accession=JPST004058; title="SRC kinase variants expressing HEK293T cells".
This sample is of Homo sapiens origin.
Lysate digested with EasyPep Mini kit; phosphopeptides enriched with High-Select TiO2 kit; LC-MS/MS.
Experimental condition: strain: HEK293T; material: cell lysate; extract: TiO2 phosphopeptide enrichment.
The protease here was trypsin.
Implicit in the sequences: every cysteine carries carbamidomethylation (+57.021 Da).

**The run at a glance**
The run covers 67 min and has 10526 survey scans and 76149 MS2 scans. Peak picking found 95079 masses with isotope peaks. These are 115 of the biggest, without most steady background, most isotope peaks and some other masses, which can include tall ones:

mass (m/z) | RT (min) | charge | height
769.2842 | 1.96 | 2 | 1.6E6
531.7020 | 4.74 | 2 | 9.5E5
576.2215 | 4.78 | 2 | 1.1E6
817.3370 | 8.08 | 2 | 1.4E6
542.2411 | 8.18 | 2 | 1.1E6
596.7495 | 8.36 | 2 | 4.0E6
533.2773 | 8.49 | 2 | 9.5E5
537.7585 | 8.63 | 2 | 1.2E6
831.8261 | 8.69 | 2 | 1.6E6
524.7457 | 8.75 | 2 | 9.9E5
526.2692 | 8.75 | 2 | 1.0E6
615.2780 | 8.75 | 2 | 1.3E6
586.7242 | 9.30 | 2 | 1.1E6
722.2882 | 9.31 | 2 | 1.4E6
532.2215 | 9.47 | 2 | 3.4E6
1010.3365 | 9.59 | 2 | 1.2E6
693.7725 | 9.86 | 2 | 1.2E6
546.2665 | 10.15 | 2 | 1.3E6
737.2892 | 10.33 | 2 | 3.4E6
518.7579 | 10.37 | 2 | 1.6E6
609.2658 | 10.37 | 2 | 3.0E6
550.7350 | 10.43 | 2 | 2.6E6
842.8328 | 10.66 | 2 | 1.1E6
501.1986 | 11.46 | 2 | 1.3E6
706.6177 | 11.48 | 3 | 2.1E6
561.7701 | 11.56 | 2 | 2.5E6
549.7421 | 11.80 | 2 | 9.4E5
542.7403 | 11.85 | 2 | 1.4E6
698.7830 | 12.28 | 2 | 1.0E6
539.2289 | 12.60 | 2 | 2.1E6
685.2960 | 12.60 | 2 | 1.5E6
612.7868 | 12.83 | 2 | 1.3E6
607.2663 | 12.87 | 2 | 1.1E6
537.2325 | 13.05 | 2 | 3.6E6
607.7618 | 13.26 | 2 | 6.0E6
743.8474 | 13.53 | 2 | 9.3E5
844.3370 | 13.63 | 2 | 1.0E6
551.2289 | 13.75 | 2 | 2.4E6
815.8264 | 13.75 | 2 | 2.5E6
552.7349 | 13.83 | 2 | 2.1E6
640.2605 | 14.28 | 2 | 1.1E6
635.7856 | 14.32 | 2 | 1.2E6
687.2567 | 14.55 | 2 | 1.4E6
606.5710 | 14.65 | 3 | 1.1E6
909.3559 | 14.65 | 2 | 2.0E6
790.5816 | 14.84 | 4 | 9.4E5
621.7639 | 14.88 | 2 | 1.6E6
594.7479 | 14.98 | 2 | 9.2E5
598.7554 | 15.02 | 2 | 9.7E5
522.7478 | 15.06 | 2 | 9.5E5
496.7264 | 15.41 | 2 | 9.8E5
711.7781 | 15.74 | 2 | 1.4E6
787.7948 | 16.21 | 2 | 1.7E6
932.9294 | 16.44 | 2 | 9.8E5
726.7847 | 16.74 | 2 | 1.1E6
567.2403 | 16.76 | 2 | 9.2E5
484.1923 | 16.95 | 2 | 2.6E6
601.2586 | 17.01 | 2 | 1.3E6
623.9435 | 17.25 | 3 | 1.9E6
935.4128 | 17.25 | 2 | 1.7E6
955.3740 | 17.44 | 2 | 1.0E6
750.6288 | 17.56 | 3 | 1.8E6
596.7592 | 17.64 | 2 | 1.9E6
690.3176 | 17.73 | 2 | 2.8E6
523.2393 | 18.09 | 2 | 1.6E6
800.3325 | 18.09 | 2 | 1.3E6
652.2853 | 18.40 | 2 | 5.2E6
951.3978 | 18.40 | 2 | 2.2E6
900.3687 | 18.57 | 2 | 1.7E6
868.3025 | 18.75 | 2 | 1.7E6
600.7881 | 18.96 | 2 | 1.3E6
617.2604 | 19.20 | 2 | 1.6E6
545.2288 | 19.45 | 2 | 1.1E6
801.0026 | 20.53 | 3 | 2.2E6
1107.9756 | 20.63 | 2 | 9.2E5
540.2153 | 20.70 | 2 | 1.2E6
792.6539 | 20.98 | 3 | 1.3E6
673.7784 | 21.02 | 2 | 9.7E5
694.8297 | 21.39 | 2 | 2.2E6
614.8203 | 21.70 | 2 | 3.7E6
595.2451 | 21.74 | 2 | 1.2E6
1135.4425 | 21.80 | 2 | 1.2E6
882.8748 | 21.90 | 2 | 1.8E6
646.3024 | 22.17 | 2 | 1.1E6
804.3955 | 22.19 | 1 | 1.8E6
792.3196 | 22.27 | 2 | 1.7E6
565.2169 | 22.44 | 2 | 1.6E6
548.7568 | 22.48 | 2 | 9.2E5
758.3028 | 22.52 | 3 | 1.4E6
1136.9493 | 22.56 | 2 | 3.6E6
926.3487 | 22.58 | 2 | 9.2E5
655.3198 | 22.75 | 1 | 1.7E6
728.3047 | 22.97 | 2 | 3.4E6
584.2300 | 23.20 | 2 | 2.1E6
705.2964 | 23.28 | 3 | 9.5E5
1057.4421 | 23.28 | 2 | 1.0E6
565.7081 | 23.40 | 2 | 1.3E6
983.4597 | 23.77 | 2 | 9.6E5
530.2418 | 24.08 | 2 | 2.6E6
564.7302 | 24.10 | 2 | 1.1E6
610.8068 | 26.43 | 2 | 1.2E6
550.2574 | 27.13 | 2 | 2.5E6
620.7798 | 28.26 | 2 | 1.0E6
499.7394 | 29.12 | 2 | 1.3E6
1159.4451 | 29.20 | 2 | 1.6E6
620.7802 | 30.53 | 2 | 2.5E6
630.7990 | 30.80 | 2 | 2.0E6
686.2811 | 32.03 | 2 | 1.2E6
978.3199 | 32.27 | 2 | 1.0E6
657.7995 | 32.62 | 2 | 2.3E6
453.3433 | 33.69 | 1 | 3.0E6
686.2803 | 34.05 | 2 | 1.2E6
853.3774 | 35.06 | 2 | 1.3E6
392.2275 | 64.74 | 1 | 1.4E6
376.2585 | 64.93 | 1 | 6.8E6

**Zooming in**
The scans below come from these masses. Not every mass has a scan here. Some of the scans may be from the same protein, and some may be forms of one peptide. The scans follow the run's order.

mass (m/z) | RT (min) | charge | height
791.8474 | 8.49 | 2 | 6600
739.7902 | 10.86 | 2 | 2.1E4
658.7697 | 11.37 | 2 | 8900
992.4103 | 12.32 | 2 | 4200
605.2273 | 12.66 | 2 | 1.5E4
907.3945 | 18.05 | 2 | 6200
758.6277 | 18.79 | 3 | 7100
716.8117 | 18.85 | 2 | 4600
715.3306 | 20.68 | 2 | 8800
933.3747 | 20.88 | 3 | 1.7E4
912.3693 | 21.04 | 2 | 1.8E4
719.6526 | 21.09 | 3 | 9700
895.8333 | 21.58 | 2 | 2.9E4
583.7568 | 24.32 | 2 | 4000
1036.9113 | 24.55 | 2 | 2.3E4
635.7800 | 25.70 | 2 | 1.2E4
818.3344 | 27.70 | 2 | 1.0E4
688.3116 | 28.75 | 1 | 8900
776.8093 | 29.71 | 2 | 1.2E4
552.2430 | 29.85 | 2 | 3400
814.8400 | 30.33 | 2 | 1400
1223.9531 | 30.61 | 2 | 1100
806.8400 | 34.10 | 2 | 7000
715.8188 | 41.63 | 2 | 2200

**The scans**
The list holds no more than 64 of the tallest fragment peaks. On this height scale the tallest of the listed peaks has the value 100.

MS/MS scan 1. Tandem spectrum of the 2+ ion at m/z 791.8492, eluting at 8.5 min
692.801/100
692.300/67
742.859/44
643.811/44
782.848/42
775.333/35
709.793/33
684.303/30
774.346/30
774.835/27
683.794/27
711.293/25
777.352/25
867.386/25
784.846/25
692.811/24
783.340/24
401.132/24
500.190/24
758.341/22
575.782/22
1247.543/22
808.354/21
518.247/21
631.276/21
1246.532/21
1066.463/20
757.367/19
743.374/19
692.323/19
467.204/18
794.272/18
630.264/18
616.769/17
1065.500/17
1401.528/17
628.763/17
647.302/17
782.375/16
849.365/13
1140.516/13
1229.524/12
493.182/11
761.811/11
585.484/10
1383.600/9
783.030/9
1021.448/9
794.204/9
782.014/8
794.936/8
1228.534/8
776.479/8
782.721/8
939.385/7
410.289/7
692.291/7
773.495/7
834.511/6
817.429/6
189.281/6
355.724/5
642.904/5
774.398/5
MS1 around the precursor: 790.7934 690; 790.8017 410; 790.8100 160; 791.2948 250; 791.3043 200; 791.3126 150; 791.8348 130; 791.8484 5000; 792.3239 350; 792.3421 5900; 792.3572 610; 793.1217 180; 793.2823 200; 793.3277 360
What each peak is: internal-QY(+79.97)K at 500.190 | y3 at 518.247 | y10-NH3++ at 683.794 | y10++ at 692.300 | y10++ isotope at 692.801 | b11-H2O++ at 709.793 | precursor-H3PO4++ at 742.859 | y5 at 775.333 | precursor-H2O++ at 782.848 | precursor-NH3++ at 783.340 | b7 at 808.354 | y9-H2O at 1228.534 | y9-NH3 at 1229.524 | y9 at 1246.532 | y9 isotope at 1247.543 | y10 at 1383.600
Top candidate: AQHEDQVEQY(+79.97)KK
Estimated probability: 90%
Close rivals: none found

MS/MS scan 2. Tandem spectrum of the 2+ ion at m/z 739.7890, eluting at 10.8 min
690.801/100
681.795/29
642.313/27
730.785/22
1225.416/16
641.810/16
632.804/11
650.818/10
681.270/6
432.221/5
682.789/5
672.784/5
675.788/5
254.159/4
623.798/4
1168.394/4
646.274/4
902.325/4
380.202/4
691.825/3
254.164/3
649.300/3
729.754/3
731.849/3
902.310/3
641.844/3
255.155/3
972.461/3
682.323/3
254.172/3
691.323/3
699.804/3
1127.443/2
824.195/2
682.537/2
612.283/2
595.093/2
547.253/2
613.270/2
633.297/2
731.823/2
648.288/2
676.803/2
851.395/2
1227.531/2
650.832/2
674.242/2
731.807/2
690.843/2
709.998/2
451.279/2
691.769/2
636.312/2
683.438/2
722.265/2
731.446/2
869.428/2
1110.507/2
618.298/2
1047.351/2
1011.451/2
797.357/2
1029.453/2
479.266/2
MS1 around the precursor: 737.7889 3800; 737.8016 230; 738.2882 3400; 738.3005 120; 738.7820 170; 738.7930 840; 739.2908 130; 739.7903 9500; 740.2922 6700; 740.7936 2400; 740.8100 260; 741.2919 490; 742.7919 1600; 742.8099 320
What each peak is: b2 at 254.159 | b4-H3PO4 at 380.202 | y3 at 432.221 | b5-H3PO4 at 479.266 | y4 at 547.253 | b6-H3PO4 at 646.274 | y5 at 648.288 | precursor-H3PO4++ at 690.801 | precursor-H2O++ at 730.785 | y7 at 902.325 | b9 at 1047.351 | y10-H3PO4 at 1127.443 | y9 at 1168.394 | y10 at 1225.416
Top candidate: RPGS(+79.97)VS(+79.97)STDQER
Estimated probability: 70%
Close rivals: RPGS(+79.97)VSS(+79.97)TDQER [20%]; RPGS(+79.97)VSST(+79.97)DQER [5%]

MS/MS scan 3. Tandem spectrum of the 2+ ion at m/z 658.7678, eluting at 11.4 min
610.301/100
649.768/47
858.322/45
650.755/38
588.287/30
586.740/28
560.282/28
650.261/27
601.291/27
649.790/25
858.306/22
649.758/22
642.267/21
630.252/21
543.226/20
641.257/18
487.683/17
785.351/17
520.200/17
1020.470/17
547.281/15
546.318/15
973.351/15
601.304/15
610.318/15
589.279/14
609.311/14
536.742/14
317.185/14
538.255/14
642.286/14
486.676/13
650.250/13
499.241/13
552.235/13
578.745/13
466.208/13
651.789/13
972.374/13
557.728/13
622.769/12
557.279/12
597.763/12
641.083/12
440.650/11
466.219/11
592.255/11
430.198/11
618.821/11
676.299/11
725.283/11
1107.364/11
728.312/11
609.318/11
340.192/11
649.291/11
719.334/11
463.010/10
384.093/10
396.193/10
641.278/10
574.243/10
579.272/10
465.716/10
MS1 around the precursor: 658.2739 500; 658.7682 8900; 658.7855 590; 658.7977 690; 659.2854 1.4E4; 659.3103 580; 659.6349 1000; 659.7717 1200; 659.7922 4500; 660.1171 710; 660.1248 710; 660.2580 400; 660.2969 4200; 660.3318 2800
What each peak is: y7++ at 486.676 | y8++ at 543.226 | b6 at 574.243 | y9++ at 586.740 | y10++ at 630.252 | precursor-H2O++ at 649.758 | precursor-NH3++ at 650.250 | y5-H2O at 725.283 | y6 at 858.322 | y7 at 972.374
Top candidate: GSSLNDTY(+79.97)HSR
Estimated probability: 98%
Close rivals: none found

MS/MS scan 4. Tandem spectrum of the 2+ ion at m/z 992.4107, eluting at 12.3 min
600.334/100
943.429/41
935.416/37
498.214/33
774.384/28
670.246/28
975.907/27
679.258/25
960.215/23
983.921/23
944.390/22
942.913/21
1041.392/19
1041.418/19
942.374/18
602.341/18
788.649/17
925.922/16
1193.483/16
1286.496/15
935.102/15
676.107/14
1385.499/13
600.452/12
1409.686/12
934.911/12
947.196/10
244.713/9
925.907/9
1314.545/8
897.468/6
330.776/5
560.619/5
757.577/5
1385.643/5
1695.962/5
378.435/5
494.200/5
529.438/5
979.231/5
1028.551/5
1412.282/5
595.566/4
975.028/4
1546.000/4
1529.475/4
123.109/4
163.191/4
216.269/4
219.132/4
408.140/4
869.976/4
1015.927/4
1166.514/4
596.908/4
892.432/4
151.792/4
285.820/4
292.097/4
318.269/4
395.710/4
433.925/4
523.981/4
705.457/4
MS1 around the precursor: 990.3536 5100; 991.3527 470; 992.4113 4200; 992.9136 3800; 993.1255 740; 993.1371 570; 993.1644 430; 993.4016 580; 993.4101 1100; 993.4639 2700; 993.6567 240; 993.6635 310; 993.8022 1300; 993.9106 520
What each peak is: b4 at 498.214 | y6 at 600.334 | precursor-H3PO4++ at 943.429 | b10-H2O at 1041.418 | b13-H3PO4 at 1286.496 | y13 at 1314.545
Top candidate: THCVGDSQSSASS(+79.97)PPATSK
Estimated probability: 35%
Close rivals: THCVGDSQSS(+79.97)ASSPPATSK [10%]; THCVGDSQSSAS(+79.97)SPPATSK [5%]; THCVGDSQS(+79.97)SASSPPATSK [5%]

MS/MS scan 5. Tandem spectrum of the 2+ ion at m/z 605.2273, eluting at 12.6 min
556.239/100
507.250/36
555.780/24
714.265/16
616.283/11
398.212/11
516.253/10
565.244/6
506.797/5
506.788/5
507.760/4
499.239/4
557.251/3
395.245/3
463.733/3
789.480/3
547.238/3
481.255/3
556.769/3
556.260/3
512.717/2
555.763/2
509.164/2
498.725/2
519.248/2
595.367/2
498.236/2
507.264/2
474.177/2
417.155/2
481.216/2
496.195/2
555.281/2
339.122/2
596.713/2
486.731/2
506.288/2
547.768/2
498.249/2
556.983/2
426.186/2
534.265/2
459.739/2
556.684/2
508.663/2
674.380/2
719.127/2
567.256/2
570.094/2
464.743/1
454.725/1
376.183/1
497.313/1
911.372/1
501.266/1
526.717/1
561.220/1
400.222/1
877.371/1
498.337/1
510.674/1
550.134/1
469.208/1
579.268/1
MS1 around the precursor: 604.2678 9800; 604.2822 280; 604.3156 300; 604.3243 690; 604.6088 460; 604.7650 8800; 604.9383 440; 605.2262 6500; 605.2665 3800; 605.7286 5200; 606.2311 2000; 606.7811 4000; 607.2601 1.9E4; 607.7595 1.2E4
What each peak is: none
Top candidate: no reliable match

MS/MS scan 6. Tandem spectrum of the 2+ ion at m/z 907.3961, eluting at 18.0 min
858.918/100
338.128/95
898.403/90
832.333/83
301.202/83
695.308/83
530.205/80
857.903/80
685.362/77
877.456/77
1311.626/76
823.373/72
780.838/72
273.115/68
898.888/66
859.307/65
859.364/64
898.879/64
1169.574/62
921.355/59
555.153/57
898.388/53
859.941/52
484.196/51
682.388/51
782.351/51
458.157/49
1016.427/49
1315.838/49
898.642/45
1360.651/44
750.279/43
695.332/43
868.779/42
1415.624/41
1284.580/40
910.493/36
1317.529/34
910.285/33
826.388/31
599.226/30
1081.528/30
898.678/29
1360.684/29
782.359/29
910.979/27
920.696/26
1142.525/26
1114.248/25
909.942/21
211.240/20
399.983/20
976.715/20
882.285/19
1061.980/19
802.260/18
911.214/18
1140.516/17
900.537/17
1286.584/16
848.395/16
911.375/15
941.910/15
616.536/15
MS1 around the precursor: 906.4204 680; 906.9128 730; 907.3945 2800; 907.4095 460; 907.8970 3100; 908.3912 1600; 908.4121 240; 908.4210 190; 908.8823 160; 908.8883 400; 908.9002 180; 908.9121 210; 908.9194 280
What each peak is: b3-H2O at 338.128 | b5 at 530.205 | b6-H2O at 599.226 | y6 at 695.308 | y7 at 782.351 | b9 at 832.333 | precursor-H2O++ at 898.388 | precursor-NH3++ at 898.879 | y11 at 1140.516 | y13 at 1284.580 | y15-H3PO4 at 1360.684 | b15-H3PO4 at 1415.624
Top candidate: MSHSSSGSASLSQVS(+79.97)PGK
Estimated probability: 85%
Close rivals: none found

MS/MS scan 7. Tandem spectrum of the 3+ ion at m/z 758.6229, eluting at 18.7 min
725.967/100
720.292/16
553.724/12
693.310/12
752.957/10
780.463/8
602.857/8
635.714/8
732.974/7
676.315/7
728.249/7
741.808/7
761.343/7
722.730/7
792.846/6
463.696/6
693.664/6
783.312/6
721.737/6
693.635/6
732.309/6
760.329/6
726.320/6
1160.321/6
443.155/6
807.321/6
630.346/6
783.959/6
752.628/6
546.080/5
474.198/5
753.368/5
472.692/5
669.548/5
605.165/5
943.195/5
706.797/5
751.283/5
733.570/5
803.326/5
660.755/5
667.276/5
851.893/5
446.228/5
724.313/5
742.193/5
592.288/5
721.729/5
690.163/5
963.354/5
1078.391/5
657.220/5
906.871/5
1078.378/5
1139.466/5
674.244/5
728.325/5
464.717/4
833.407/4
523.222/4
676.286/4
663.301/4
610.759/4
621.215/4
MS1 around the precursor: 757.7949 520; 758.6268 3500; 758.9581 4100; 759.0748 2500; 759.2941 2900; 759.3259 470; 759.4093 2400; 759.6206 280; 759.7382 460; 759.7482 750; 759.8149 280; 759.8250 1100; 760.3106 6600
What each peak is: y4 at 446.228 | b5-H3PO4 at 523.222 | b5 at 621.215 | y6 at 630.346 | b11++ at 657.220 | b12++ at 721.737 | precursor-H3PO4+++ at 725.967 | precursor-H2O+++ at 752.628 | precursor-NH3+++ at 752.957 | b17++ at 963.354 | b10-H3PO4 at 1078.378
Top candidate: (-17.03)-QRGS(+79.97)ETGSET(+79.97)HESDLAPSDK
Estimated probability: 30%
Close rivals: (-17.03)-QRGS(+79.97)ETGS(+79.97)ETHESDLAPSDK [25%]; (-17.03)-QRGS(+79.97)ET(+79.97)GSETHESDLAPSDK [10%]; (-17.03)-QRGSETGS(+79.97)ET(+79.97)HESDLAPSDK [10%]

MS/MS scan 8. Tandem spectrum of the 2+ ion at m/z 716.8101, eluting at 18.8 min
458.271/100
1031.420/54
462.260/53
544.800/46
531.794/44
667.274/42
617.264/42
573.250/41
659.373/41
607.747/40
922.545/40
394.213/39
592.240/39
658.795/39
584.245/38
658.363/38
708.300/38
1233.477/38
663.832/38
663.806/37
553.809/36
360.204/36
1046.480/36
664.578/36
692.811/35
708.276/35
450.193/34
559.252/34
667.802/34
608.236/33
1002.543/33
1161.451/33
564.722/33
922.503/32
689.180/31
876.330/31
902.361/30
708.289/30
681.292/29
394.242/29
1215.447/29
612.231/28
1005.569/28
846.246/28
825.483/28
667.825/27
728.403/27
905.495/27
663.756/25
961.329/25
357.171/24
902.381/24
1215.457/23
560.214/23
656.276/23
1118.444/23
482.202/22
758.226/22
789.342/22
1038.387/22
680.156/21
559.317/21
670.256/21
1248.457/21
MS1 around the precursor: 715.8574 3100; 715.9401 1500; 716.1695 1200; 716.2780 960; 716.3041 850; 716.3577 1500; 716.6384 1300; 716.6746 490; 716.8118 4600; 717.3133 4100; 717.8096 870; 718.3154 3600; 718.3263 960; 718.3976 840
What each peak is: y4 at 458.271 | y10-H2O++ at 607.747 | y10-NH3++ at 608.236 | precursor-H3PO4++ at 667.825 | precursor-NH3++ at 708.300 | y7 at 902.381 | y8 at 1031.420 | y9 at 1118.444 | b10 at 1161.451 | y10-NH3 at 1215.457
Top candidate: SLNSENSY(+79.97)VSPR
Estimated probability: 85%
Close rivals: SLNSENS(+79.97)YVSPR [5%]

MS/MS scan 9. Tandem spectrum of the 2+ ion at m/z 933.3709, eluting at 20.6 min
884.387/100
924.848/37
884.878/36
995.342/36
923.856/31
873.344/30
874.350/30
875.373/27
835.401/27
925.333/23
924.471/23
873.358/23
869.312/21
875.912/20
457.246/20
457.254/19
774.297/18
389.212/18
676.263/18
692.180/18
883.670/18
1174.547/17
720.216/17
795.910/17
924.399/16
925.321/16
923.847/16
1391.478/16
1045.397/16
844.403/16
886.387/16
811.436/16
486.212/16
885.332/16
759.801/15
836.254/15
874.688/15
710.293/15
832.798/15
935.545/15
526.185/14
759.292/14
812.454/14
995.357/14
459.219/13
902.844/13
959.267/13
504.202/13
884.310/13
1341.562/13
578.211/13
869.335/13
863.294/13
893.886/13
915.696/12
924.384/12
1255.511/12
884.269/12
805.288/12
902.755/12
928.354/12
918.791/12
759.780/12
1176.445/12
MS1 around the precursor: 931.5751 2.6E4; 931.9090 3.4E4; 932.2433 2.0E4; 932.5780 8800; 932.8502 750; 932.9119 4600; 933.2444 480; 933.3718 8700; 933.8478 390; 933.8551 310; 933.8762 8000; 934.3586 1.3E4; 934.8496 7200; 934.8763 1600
What each peak is: y4 at 457.254 | b5 at 692.180 | y8 at 811.436 | precursor-H3PO4++ at 884.387 | precursor-NH3++ at 924.848 | y11 at 1174.547 | y12 at 1341.562 | b12-H2O at 1391.478
Top candidate: RNSS(+79.97)S(+79.97)PVS(+79.97)PASVPGQR
Estimated probability: 20%
Close rivals: RNS(+79.97)SS(+79.97)PVS(+79.97)PASVPGQR [15%]

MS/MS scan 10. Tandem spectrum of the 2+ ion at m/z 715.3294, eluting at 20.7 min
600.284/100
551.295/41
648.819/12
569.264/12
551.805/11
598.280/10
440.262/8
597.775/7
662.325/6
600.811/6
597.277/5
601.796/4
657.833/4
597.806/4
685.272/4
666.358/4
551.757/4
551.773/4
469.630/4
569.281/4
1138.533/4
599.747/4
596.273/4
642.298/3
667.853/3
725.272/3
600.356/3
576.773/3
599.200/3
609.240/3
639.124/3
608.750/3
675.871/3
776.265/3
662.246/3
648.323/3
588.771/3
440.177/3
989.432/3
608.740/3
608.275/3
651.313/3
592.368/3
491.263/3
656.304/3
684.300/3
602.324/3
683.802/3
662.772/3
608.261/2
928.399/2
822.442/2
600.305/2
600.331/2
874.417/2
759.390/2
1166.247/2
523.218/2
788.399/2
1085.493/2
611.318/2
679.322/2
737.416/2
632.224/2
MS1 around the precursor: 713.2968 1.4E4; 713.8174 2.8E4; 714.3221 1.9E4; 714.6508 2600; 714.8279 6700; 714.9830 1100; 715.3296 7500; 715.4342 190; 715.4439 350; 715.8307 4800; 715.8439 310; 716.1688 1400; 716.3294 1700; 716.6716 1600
What each peak is: y4 at 440.262 | y11-H3PO4++ at 551.295 | y10++ at 551.757 | b6 at 596.273 | y11++ at 600.284 | y12-NH3++ at 642.298 | y10-NH3 at 1085.493
Top candidate: ETPPNGNLS(+79.97)PAPR
Estimated probability: 90%
Close rivals: none found

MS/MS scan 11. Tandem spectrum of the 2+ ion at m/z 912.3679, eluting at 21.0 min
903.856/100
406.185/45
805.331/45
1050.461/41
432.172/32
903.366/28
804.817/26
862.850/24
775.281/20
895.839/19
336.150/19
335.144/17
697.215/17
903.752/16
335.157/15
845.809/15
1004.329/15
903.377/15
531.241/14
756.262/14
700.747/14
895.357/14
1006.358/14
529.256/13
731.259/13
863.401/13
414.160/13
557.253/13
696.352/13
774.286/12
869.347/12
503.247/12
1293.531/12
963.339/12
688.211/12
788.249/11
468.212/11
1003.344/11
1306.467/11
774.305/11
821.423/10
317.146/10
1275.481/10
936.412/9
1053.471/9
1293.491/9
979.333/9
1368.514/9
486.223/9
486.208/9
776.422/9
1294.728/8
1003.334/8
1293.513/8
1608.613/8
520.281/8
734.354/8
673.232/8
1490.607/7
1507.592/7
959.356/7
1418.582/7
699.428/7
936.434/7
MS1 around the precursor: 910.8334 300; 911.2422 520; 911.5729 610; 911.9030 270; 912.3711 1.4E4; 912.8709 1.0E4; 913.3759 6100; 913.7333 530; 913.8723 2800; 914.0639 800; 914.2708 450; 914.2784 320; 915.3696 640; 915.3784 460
What each peak is: b3 at 317.146 | y2 at 335.144 | y3 at 406.185 | b4-H2O at 414.160 | b4 at 432.172 | a5 at 503.247 | b5 at 531.241 | y6 at 734.354 | b6-H2O at 756.262 | b6 at 774.286 | y13++ at 804.817 | precursor-H2O++ at 903.366 | precursor-NH3++ at 903.856 | y8 at 936.412 | b8 at 1003.344 | y9 at 1050.461 | y10-H2O at 1275.481 | y10 at 1293.491 | y12 at 1507.592 | y13 at 1608.613
Top candidate: SQTDVY(+79.97)NDSTNLACR
Estimated probability: 99%
Close rivals: none found

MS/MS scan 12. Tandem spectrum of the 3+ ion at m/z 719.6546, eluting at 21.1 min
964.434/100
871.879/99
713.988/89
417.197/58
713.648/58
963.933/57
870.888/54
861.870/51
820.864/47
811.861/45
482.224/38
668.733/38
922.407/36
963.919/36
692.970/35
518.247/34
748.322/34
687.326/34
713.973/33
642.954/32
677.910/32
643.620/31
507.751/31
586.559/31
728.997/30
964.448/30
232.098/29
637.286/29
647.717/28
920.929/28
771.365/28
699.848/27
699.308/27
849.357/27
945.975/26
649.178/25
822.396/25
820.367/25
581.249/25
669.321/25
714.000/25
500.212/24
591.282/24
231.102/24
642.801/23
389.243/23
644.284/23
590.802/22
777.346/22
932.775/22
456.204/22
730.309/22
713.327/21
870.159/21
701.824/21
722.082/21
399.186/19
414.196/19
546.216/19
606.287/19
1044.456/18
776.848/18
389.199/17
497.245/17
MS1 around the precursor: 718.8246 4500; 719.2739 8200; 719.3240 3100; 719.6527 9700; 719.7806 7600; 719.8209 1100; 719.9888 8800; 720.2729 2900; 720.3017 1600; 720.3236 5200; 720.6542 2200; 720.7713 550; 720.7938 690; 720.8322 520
What each peak is: b2 at 231.102 | b4-H2O at 399.186 | b4 at 417.197 | b5 at 518.247 | b7-H2O at 644.284 | y6 at 713.327 | precursor-H2O+++ at 713.648 | precursor-NH3+++ at 713.973 | precursor-H2O+++ isotope at 713.988 | y14++ at 748.322 | y16-H3PO4++ at 771.365 | y15++ at 776.848 | y15++ isotope at 777.346 | y16-NH3++ at 811.861 | y16++ at 820.367 | y16++ isotope at 820.864 | y17-H2O++ at 861.870 | y17++ at 870.888 | y19++ at 963.933 | y19++ isotope at 964.434
Top candidate: TESVTSGPMSPEGSPSKS(+79.97)PSK
Estimated probability: 45%
Close rivals: TESVTSGPMSPEGSPS(+79.97)KSPSK [20%]; TESVTSGPMSPEGS(+79.97)PSKSPSK [10%]; TESVTSGPMSPEGSPSKSPS(+79.97)K [5%]

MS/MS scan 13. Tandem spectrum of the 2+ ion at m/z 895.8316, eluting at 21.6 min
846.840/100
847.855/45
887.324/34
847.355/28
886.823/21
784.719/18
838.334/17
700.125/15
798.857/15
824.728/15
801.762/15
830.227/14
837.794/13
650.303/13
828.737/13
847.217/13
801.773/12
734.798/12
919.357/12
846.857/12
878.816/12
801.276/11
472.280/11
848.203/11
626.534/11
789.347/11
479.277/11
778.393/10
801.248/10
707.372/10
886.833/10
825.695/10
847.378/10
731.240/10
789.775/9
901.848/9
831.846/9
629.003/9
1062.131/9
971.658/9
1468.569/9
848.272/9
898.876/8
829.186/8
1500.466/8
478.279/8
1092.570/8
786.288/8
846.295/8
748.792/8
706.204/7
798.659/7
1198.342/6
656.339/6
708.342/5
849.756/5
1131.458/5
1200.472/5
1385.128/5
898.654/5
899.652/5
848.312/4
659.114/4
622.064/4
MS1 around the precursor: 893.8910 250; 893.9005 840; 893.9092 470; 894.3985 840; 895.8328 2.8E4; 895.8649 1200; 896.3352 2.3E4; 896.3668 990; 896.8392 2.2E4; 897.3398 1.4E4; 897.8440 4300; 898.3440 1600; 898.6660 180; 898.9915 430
What each peak is: y4 at 478.279 | b7 at 731.240 | y14-H3PO4++ at 734.798 | y7 at 778.393 | b8 at 846.295 | precursor-H3PO4++ at 846.840 | precursor-H2O++ at 886.823 | precursor-NH3++ at 887.324 | y10 at 1131.458 | b11 at 1198.342 | y11-H3PO4 at 1200.472 | y14-H3PO4 at 1468.569 | b14-NH3 at 1500.466
Top candidate: HSGPNS(+79.97)ADS(+79.97)ANDGFVR
Estimated probability: 80%
Close rivals: HS(+79.97)GPNSADS(+79.97)ANDGFVR [15%]

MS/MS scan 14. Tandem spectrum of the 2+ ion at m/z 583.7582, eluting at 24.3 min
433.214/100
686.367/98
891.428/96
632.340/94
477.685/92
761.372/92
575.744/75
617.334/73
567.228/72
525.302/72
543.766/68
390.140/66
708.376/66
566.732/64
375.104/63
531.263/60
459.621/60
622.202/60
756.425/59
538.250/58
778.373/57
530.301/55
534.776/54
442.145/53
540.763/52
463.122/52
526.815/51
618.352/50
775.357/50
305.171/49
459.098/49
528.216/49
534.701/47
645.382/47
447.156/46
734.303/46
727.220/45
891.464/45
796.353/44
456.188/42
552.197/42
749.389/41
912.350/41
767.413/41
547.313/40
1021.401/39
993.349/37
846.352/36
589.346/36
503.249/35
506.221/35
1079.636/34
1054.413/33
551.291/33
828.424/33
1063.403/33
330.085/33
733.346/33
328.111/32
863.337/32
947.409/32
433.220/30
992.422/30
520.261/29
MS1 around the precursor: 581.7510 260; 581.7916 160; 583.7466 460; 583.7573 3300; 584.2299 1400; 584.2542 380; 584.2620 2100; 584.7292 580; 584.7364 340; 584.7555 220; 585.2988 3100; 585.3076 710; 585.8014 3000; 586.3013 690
What each peak is: y2 at 390.140 | b3 at 433.220 | precursor-H3PO4++ at 534.776 | a5 at 589.346 | b5 at 617.334 | y5 at 734.303 | y6 at 863.337
Top candidate: RFEIACY(+79.97)K
Estimated probability: 90%
Close rivals: none found

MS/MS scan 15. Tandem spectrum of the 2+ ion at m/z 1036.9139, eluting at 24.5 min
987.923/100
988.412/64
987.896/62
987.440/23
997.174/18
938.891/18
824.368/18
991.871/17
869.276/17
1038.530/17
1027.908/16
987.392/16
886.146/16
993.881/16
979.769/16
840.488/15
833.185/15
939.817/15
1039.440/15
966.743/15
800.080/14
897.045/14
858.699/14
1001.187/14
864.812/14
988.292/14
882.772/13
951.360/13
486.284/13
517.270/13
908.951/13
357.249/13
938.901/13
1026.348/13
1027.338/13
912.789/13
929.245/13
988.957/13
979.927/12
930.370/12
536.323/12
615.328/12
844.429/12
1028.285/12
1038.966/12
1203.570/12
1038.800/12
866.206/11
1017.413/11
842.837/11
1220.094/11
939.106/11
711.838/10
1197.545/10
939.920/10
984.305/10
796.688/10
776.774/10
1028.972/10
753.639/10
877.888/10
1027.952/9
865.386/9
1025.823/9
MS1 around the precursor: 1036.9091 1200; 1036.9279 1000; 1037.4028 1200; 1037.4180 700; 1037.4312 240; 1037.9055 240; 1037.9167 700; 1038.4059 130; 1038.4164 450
What each peak is: y3 at 357.249 | y4 at 486.284 | y5 at 615.328 | y13++ at 842.837 | y7 at 987.392 | precursor-H3PO4++ at 987.923 | b10-H3PO4 at 988.412 | precursor-H2O++ at 1027.908
Top candidate: TASETRSEGS(+79.97)EY(+79.97)EEIPK
Estimated probability: 20%
Close rivals: TASETRS(+79.97)EGSEY(+79.97)EEIPK [15%]; T(+79.97)ASETRSEGSEY(+79.97)EEIPK [10%]; TAS(+79.97)ETRSEGSEY(+79.97)EEIPK [10%]

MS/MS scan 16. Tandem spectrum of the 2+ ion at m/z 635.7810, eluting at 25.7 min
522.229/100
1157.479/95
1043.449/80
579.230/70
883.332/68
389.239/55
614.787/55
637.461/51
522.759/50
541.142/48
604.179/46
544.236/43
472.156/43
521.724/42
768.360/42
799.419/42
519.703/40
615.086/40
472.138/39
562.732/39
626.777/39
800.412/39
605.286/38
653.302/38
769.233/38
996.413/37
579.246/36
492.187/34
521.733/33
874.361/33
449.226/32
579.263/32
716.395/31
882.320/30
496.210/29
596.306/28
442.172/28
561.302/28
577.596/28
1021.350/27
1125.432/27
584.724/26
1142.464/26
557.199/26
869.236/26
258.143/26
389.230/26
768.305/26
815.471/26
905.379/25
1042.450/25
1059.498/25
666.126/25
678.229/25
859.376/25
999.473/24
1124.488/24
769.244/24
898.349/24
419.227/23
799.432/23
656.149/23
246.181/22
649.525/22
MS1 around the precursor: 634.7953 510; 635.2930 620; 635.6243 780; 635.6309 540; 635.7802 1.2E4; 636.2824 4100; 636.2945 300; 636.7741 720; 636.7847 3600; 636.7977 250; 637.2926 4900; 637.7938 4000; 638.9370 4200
What each peak is: y2-H2O at 258.143 | y3 at 389.239 | b3 at 472.156 | y7++ at 521.724 | b8++ at 562.732 | y8++ at 579.246 | precursor-H2O++ at 626.777 | b5 at 769.233 | y6 at 799.419 | b6 at 882.320 | y7 at 1042.450 | y8 at 1157.479
Top candidate: IDY(+79.97)CHLIEK
Estimated probability: 99%
Close rivals: none found

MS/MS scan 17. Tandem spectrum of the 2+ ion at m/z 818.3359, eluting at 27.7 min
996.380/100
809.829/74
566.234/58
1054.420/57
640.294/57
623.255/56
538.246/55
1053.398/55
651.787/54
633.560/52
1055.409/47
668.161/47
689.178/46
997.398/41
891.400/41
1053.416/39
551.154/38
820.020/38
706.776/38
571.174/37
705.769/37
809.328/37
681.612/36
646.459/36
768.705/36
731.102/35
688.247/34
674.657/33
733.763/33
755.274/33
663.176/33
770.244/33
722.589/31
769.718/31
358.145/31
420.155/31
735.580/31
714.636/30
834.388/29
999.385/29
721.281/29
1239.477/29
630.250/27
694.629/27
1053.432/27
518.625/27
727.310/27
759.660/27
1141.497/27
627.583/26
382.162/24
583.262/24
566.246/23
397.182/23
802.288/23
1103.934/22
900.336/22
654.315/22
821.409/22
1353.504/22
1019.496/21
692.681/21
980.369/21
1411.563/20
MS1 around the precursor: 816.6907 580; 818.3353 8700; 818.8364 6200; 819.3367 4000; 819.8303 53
What each peak is: b5 at 397.182 | b6-NH3 at 566.234 | b6 at 583.262 | b7-NH3 at 623.255 | b7 at 640.294 | y12++ at 705.769 | y6 at 802.288 | precursor-H2O++ at 809.328 | precursor-NH3++ at 809.829 | b9 at 834.388 | b10 at 891.400 | y8 at 996.380 | y9 at 1053.398 | y10 at 1239.477 | y11 at 1353.504
Top candidate: GPAGNWGPPGDY(+79.97)PDR
Estimated probability: 99%
Close rivals: none found

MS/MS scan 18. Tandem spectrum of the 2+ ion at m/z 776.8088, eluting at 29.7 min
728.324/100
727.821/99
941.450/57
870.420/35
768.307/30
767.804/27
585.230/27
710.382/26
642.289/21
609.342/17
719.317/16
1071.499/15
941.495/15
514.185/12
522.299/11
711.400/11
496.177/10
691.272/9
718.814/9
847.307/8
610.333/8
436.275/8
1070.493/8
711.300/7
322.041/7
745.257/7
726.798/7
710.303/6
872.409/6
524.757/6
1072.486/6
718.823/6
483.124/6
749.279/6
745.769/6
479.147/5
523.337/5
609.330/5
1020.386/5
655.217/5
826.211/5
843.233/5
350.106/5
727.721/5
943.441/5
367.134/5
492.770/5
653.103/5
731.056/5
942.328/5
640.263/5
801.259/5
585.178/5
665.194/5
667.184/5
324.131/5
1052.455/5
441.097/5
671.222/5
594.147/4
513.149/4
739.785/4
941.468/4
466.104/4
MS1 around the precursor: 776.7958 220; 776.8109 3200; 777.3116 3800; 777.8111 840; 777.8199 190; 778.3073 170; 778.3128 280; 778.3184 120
What each peak is: b3-NH3 at 322.041 | b5 at 483.124 | b6-H3PO4 at 514.185 | y4 at 522.299 | b7-H3PO4 at 585.230 | y5 at 609.330 | y12-H3PO4++ at 642.289 | b7-H2O at 665.194 | y12++ at 691.272 | y6 at 710.382 | precursor-H3PO4++ at 727.821 | precursor-H3PO4++ isotope at 728.324 | y13-NH3++ at 739.785 | b8-H3PO4 at 745.257 | precursor-H2O++ at 767.804 | precursor-H2O++ isotope at 768.307 | b8-NH3 at 826.211 | b8 at 843.233 | y7 at 870.420 | y8 at 941.450 | y9 at 1070.493
Top candidate: GNS(+79.97)GSEACTSSFLR
Estimated probability: 50%
Close rivals: GNSGS(+79.97)EACTSSFLR [50%]

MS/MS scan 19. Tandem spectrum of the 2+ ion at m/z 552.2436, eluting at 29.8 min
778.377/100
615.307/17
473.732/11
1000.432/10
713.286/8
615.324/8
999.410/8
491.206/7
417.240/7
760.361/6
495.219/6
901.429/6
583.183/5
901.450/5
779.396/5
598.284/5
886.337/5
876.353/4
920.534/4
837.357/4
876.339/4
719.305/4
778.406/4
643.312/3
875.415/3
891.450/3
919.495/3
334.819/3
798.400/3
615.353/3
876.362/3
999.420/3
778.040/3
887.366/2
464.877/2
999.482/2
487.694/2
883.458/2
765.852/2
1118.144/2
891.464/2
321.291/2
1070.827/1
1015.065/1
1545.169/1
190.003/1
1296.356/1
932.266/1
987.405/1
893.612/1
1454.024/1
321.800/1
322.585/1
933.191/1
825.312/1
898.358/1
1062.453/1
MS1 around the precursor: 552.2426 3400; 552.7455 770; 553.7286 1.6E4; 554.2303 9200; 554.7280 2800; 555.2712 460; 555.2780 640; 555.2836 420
What each peak is: y3 at 417.240 | y7++ at 495.219 | y5-H3PO4 at 615.307 | y5 at 713.286 | y6-H3PO4 at 778.377 | y6 at 876.353 | y7-H3PO4 at 891.450
Top candidate: NIYS(+79.97)EELR
Estimated probability: 98%
Close rivals: none found

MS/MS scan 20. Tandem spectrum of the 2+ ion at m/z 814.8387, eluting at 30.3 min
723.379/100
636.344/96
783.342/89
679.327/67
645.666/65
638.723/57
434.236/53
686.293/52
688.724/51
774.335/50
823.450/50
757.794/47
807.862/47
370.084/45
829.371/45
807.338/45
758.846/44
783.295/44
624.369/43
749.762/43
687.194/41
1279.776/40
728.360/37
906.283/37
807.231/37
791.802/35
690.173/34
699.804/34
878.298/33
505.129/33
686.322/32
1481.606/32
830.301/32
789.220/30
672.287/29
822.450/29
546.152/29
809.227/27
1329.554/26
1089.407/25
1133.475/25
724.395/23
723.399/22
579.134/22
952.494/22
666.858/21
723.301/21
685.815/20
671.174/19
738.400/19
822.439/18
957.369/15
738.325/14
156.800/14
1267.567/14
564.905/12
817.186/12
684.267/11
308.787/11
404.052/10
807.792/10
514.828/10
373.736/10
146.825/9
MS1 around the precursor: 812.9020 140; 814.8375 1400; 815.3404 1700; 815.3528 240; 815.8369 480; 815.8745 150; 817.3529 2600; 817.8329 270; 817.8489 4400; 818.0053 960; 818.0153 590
What each peak is: y5 at 636.344 | y6 at 723.379 | b6-H2O at 789.220 | b6 at 807.231 | y7 at 822.450 | a7 at 878.298 | b7 at 906.283
Top candidate: TM(+15.99)DY(+79.97)AEVSNTFVR
Estimated probability: 80%
Close rivals: T(+79.97)M(+15.99)DYAEVSNTFVR [10%]

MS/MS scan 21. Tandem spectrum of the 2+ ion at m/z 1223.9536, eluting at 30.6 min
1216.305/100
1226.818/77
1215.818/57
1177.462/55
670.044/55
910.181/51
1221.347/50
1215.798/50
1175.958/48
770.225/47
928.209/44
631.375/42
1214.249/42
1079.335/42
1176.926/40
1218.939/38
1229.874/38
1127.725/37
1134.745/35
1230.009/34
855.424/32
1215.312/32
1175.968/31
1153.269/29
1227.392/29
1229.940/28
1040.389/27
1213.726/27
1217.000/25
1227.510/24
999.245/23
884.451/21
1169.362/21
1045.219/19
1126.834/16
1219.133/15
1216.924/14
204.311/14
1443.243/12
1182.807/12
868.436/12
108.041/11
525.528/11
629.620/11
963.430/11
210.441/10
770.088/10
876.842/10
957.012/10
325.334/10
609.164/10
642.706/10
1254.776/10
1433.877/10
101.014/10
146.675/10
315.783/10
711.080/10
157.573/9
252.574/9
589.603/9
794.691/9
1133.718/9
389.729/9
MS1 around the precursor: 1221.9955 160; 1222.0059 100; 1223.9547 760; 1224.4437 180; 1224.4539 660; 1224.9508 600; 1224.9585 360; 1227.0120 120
What each peak is: none
Top candidate: unassigned

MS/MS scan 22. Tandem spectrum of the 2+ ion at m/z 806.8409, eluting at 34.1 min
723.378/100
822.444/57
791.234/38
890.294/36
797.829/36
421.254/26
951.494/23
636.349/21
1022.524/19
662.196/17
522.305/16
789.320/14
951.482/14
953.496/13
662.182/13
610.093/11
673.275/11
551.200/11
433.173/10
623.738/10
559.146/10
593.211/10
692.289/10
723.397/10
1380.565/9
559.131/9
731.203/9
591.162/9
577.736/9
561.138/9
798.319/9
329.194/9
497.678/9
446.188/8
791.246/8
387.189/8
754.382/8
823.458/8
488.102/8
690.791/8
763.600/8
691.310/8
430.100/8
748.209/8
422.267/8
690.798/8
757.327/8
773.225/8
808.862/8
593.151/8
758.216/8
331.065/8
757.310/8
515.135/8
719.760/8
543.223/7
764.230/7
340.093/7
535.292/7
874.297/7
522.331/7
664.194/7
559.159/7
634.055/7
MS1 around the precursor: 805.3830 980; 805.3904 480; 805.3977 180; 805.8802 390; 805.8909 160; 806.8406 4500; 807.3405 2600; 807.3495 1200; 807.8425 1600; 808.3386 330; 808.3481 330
What each peak is: internal-AEVS at 387.189 | y3 at 421.254 | internal-DY(+79.97)A at 430.100 | y4 at 522.305 | internal-DY(+79.97)AE at 559.146 | internal-MDY(+79.97)A at 561.138 | b4 at 591.162 | y5 at 636.349 | b5 at 662.182 | y11++ at 690.798 | y6 at 723.378 | b6-H2O at 773.225 | b6 at 791.234 | precursor-H2O++ at 797.829 | precursor-NH3++ at 798.319 | y7 at 822.444 | b7 at 890.294 | y8 at 951.494 | y9 at 1022.524 | y11 at 1380.565
Top candidate: TMDY(+79.97)AEVSNTFVR
Estimated probability: 99%
Close rivals: none found

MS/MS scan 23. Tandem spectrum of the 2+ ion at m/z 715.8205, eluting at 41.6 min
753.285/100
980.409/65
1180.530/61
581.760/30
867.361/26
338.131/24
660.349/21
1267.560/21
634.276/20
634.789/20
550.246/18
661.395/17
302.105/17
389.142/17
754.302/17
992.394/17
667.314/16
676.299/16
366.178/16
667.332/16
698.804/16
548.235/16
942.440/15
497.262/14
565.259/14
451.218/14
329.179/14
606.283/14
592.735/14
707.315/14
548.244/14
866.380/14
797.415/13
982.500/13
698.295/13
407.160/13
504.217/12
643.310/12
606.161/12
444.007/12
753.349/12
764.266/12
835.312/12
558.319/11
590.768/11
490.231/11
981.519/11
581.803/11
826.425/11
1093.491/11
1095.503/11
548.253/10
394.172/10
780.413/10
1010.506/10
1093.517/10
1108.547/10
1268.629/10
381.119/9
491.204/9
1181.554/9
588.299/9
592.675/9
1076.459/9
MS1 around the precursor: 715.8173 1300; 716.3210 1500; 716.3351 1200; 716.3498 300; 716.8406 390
What each peak is: b3 at 338.131 | b4 at 451.218 | internal-NLFD at 490.231 | b5-NH3 at 548.235 | b5 at 565.259 | y9-H2O++ at 581.760 | y9++ at 590.768 | y10++ at 634.276 | y5 at 753.285 | y6 at 866.380 | y7 at 980.409 | y8-NH3 at 1076.459 | y8 at 1093.491 | y9 at 1180.530 | y10 at 1267.560
Top candidate: YSSLNLFDTY(+79.97)K
Estimated probability: 99%
Close rivals: none found

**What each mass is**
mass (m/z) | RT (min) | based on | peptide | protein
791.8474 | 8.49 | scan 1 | AQHEDQVEQY(+79.97)KK | LMNA
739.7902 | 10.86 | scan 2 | RPGS(+79.97)VS(+79.97)STDQER (site uncertain) | IRF2BPL
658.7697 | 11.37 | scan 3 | GSSLNDTY(+79.97)HSR | MARCHF7
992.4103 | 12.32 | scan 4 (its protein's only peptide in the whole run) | THCVGDSQSSASS(+79.97)PPATSK (only a guess) | ZNF335, if the peptide is right (rests on one peptide)
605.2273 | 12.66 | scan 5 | unassigned | -
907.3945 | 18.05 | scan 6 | MSHSSSGSASLSQVS(+79.97)PGK | SUPT20H
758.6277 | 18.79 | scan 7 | (-17.03)-QRGS(+79.97)ETGSET(+79.97)HESDLAPSDK (only a guess) | PRRC2A, if the peptide is right
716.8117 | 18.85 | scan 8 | SLNSENSY(+79.97)VSPR (site uncertain) | MARCHF7
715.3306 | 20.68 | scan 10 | ETPPNGNLS(+79.97)PAPR | PRRC2A
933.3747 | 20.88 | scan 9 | RNSS(+79.97)S(+79.97)PVS(+79.97)PASVPGQR (only a guess) | IRF2BPL, if the peptide is right
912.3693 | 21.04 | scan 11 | SQTDVY(+79.97)NDSTNLACR | SPAST
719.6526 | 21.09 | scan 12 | TESVTSGPMSPEGSPSKS(+79.97)PSK (site uncertain) | ADD2
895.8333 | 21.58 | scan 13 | HSGPNS(+79.97)ADS(+79.97)ANDGFVR (site uncertain) | HNRNPF
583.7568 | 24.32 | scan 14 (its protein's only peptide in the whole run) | RFEIACY(+79.97)K | SBDS (rests on one peptide)
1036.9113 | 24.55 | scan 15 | TASETRSEGS(+79.97)EY(+79.97)EEIPK (only a guess) | PRRC2A, if the peptide is right
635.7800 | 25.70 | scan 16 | IDY(+79.97)CHLIEK | TOPBP1
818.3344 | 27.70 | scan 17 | GPAGNWGPPGDY(+79.97)PDR | PRRC2A
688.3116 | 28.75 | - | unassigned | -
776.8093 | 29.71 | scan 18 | GNS(+79.97)GSEACTSSFLR (site uncertain) | ZNF106
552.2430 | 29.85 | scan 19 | NIYS(+79.97)EELR | LMNA
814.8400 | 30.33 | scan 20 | TM(+15.99)DY(+79.97)AEVSNTFVR (site uncertain) | POLR3C
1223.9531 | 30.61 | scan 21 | unassigned | -
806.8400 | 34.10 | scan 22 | TMDY(+79.97)AEVSNTFVR | POLR3C
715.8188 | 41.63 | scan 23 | YSSLNLFDTY(+79.97)K | PRRC2A

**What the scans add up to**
- Scans 1 and 19: 2 peptides of Prelamin-A/C (LMNA, P02545). These scans cover residues 209-216 and 250-261 of its 664 residues.
- Scans 3 and 8: 2 peptides of E3 ubiquitin-protein ligase MARCHF7 (MARCHF7, Q9H992). These scans cover residues 30-40 and 308-319 of its 704 residues.
- Scans 10, 17 and 23: 3 peptides of Protein PRRC2A (PRRC2A, P48634). These scans cover residues 17-27, 418-432 and 996-1008 of its 2157 residues. Scans 7 and 15 may belong here too.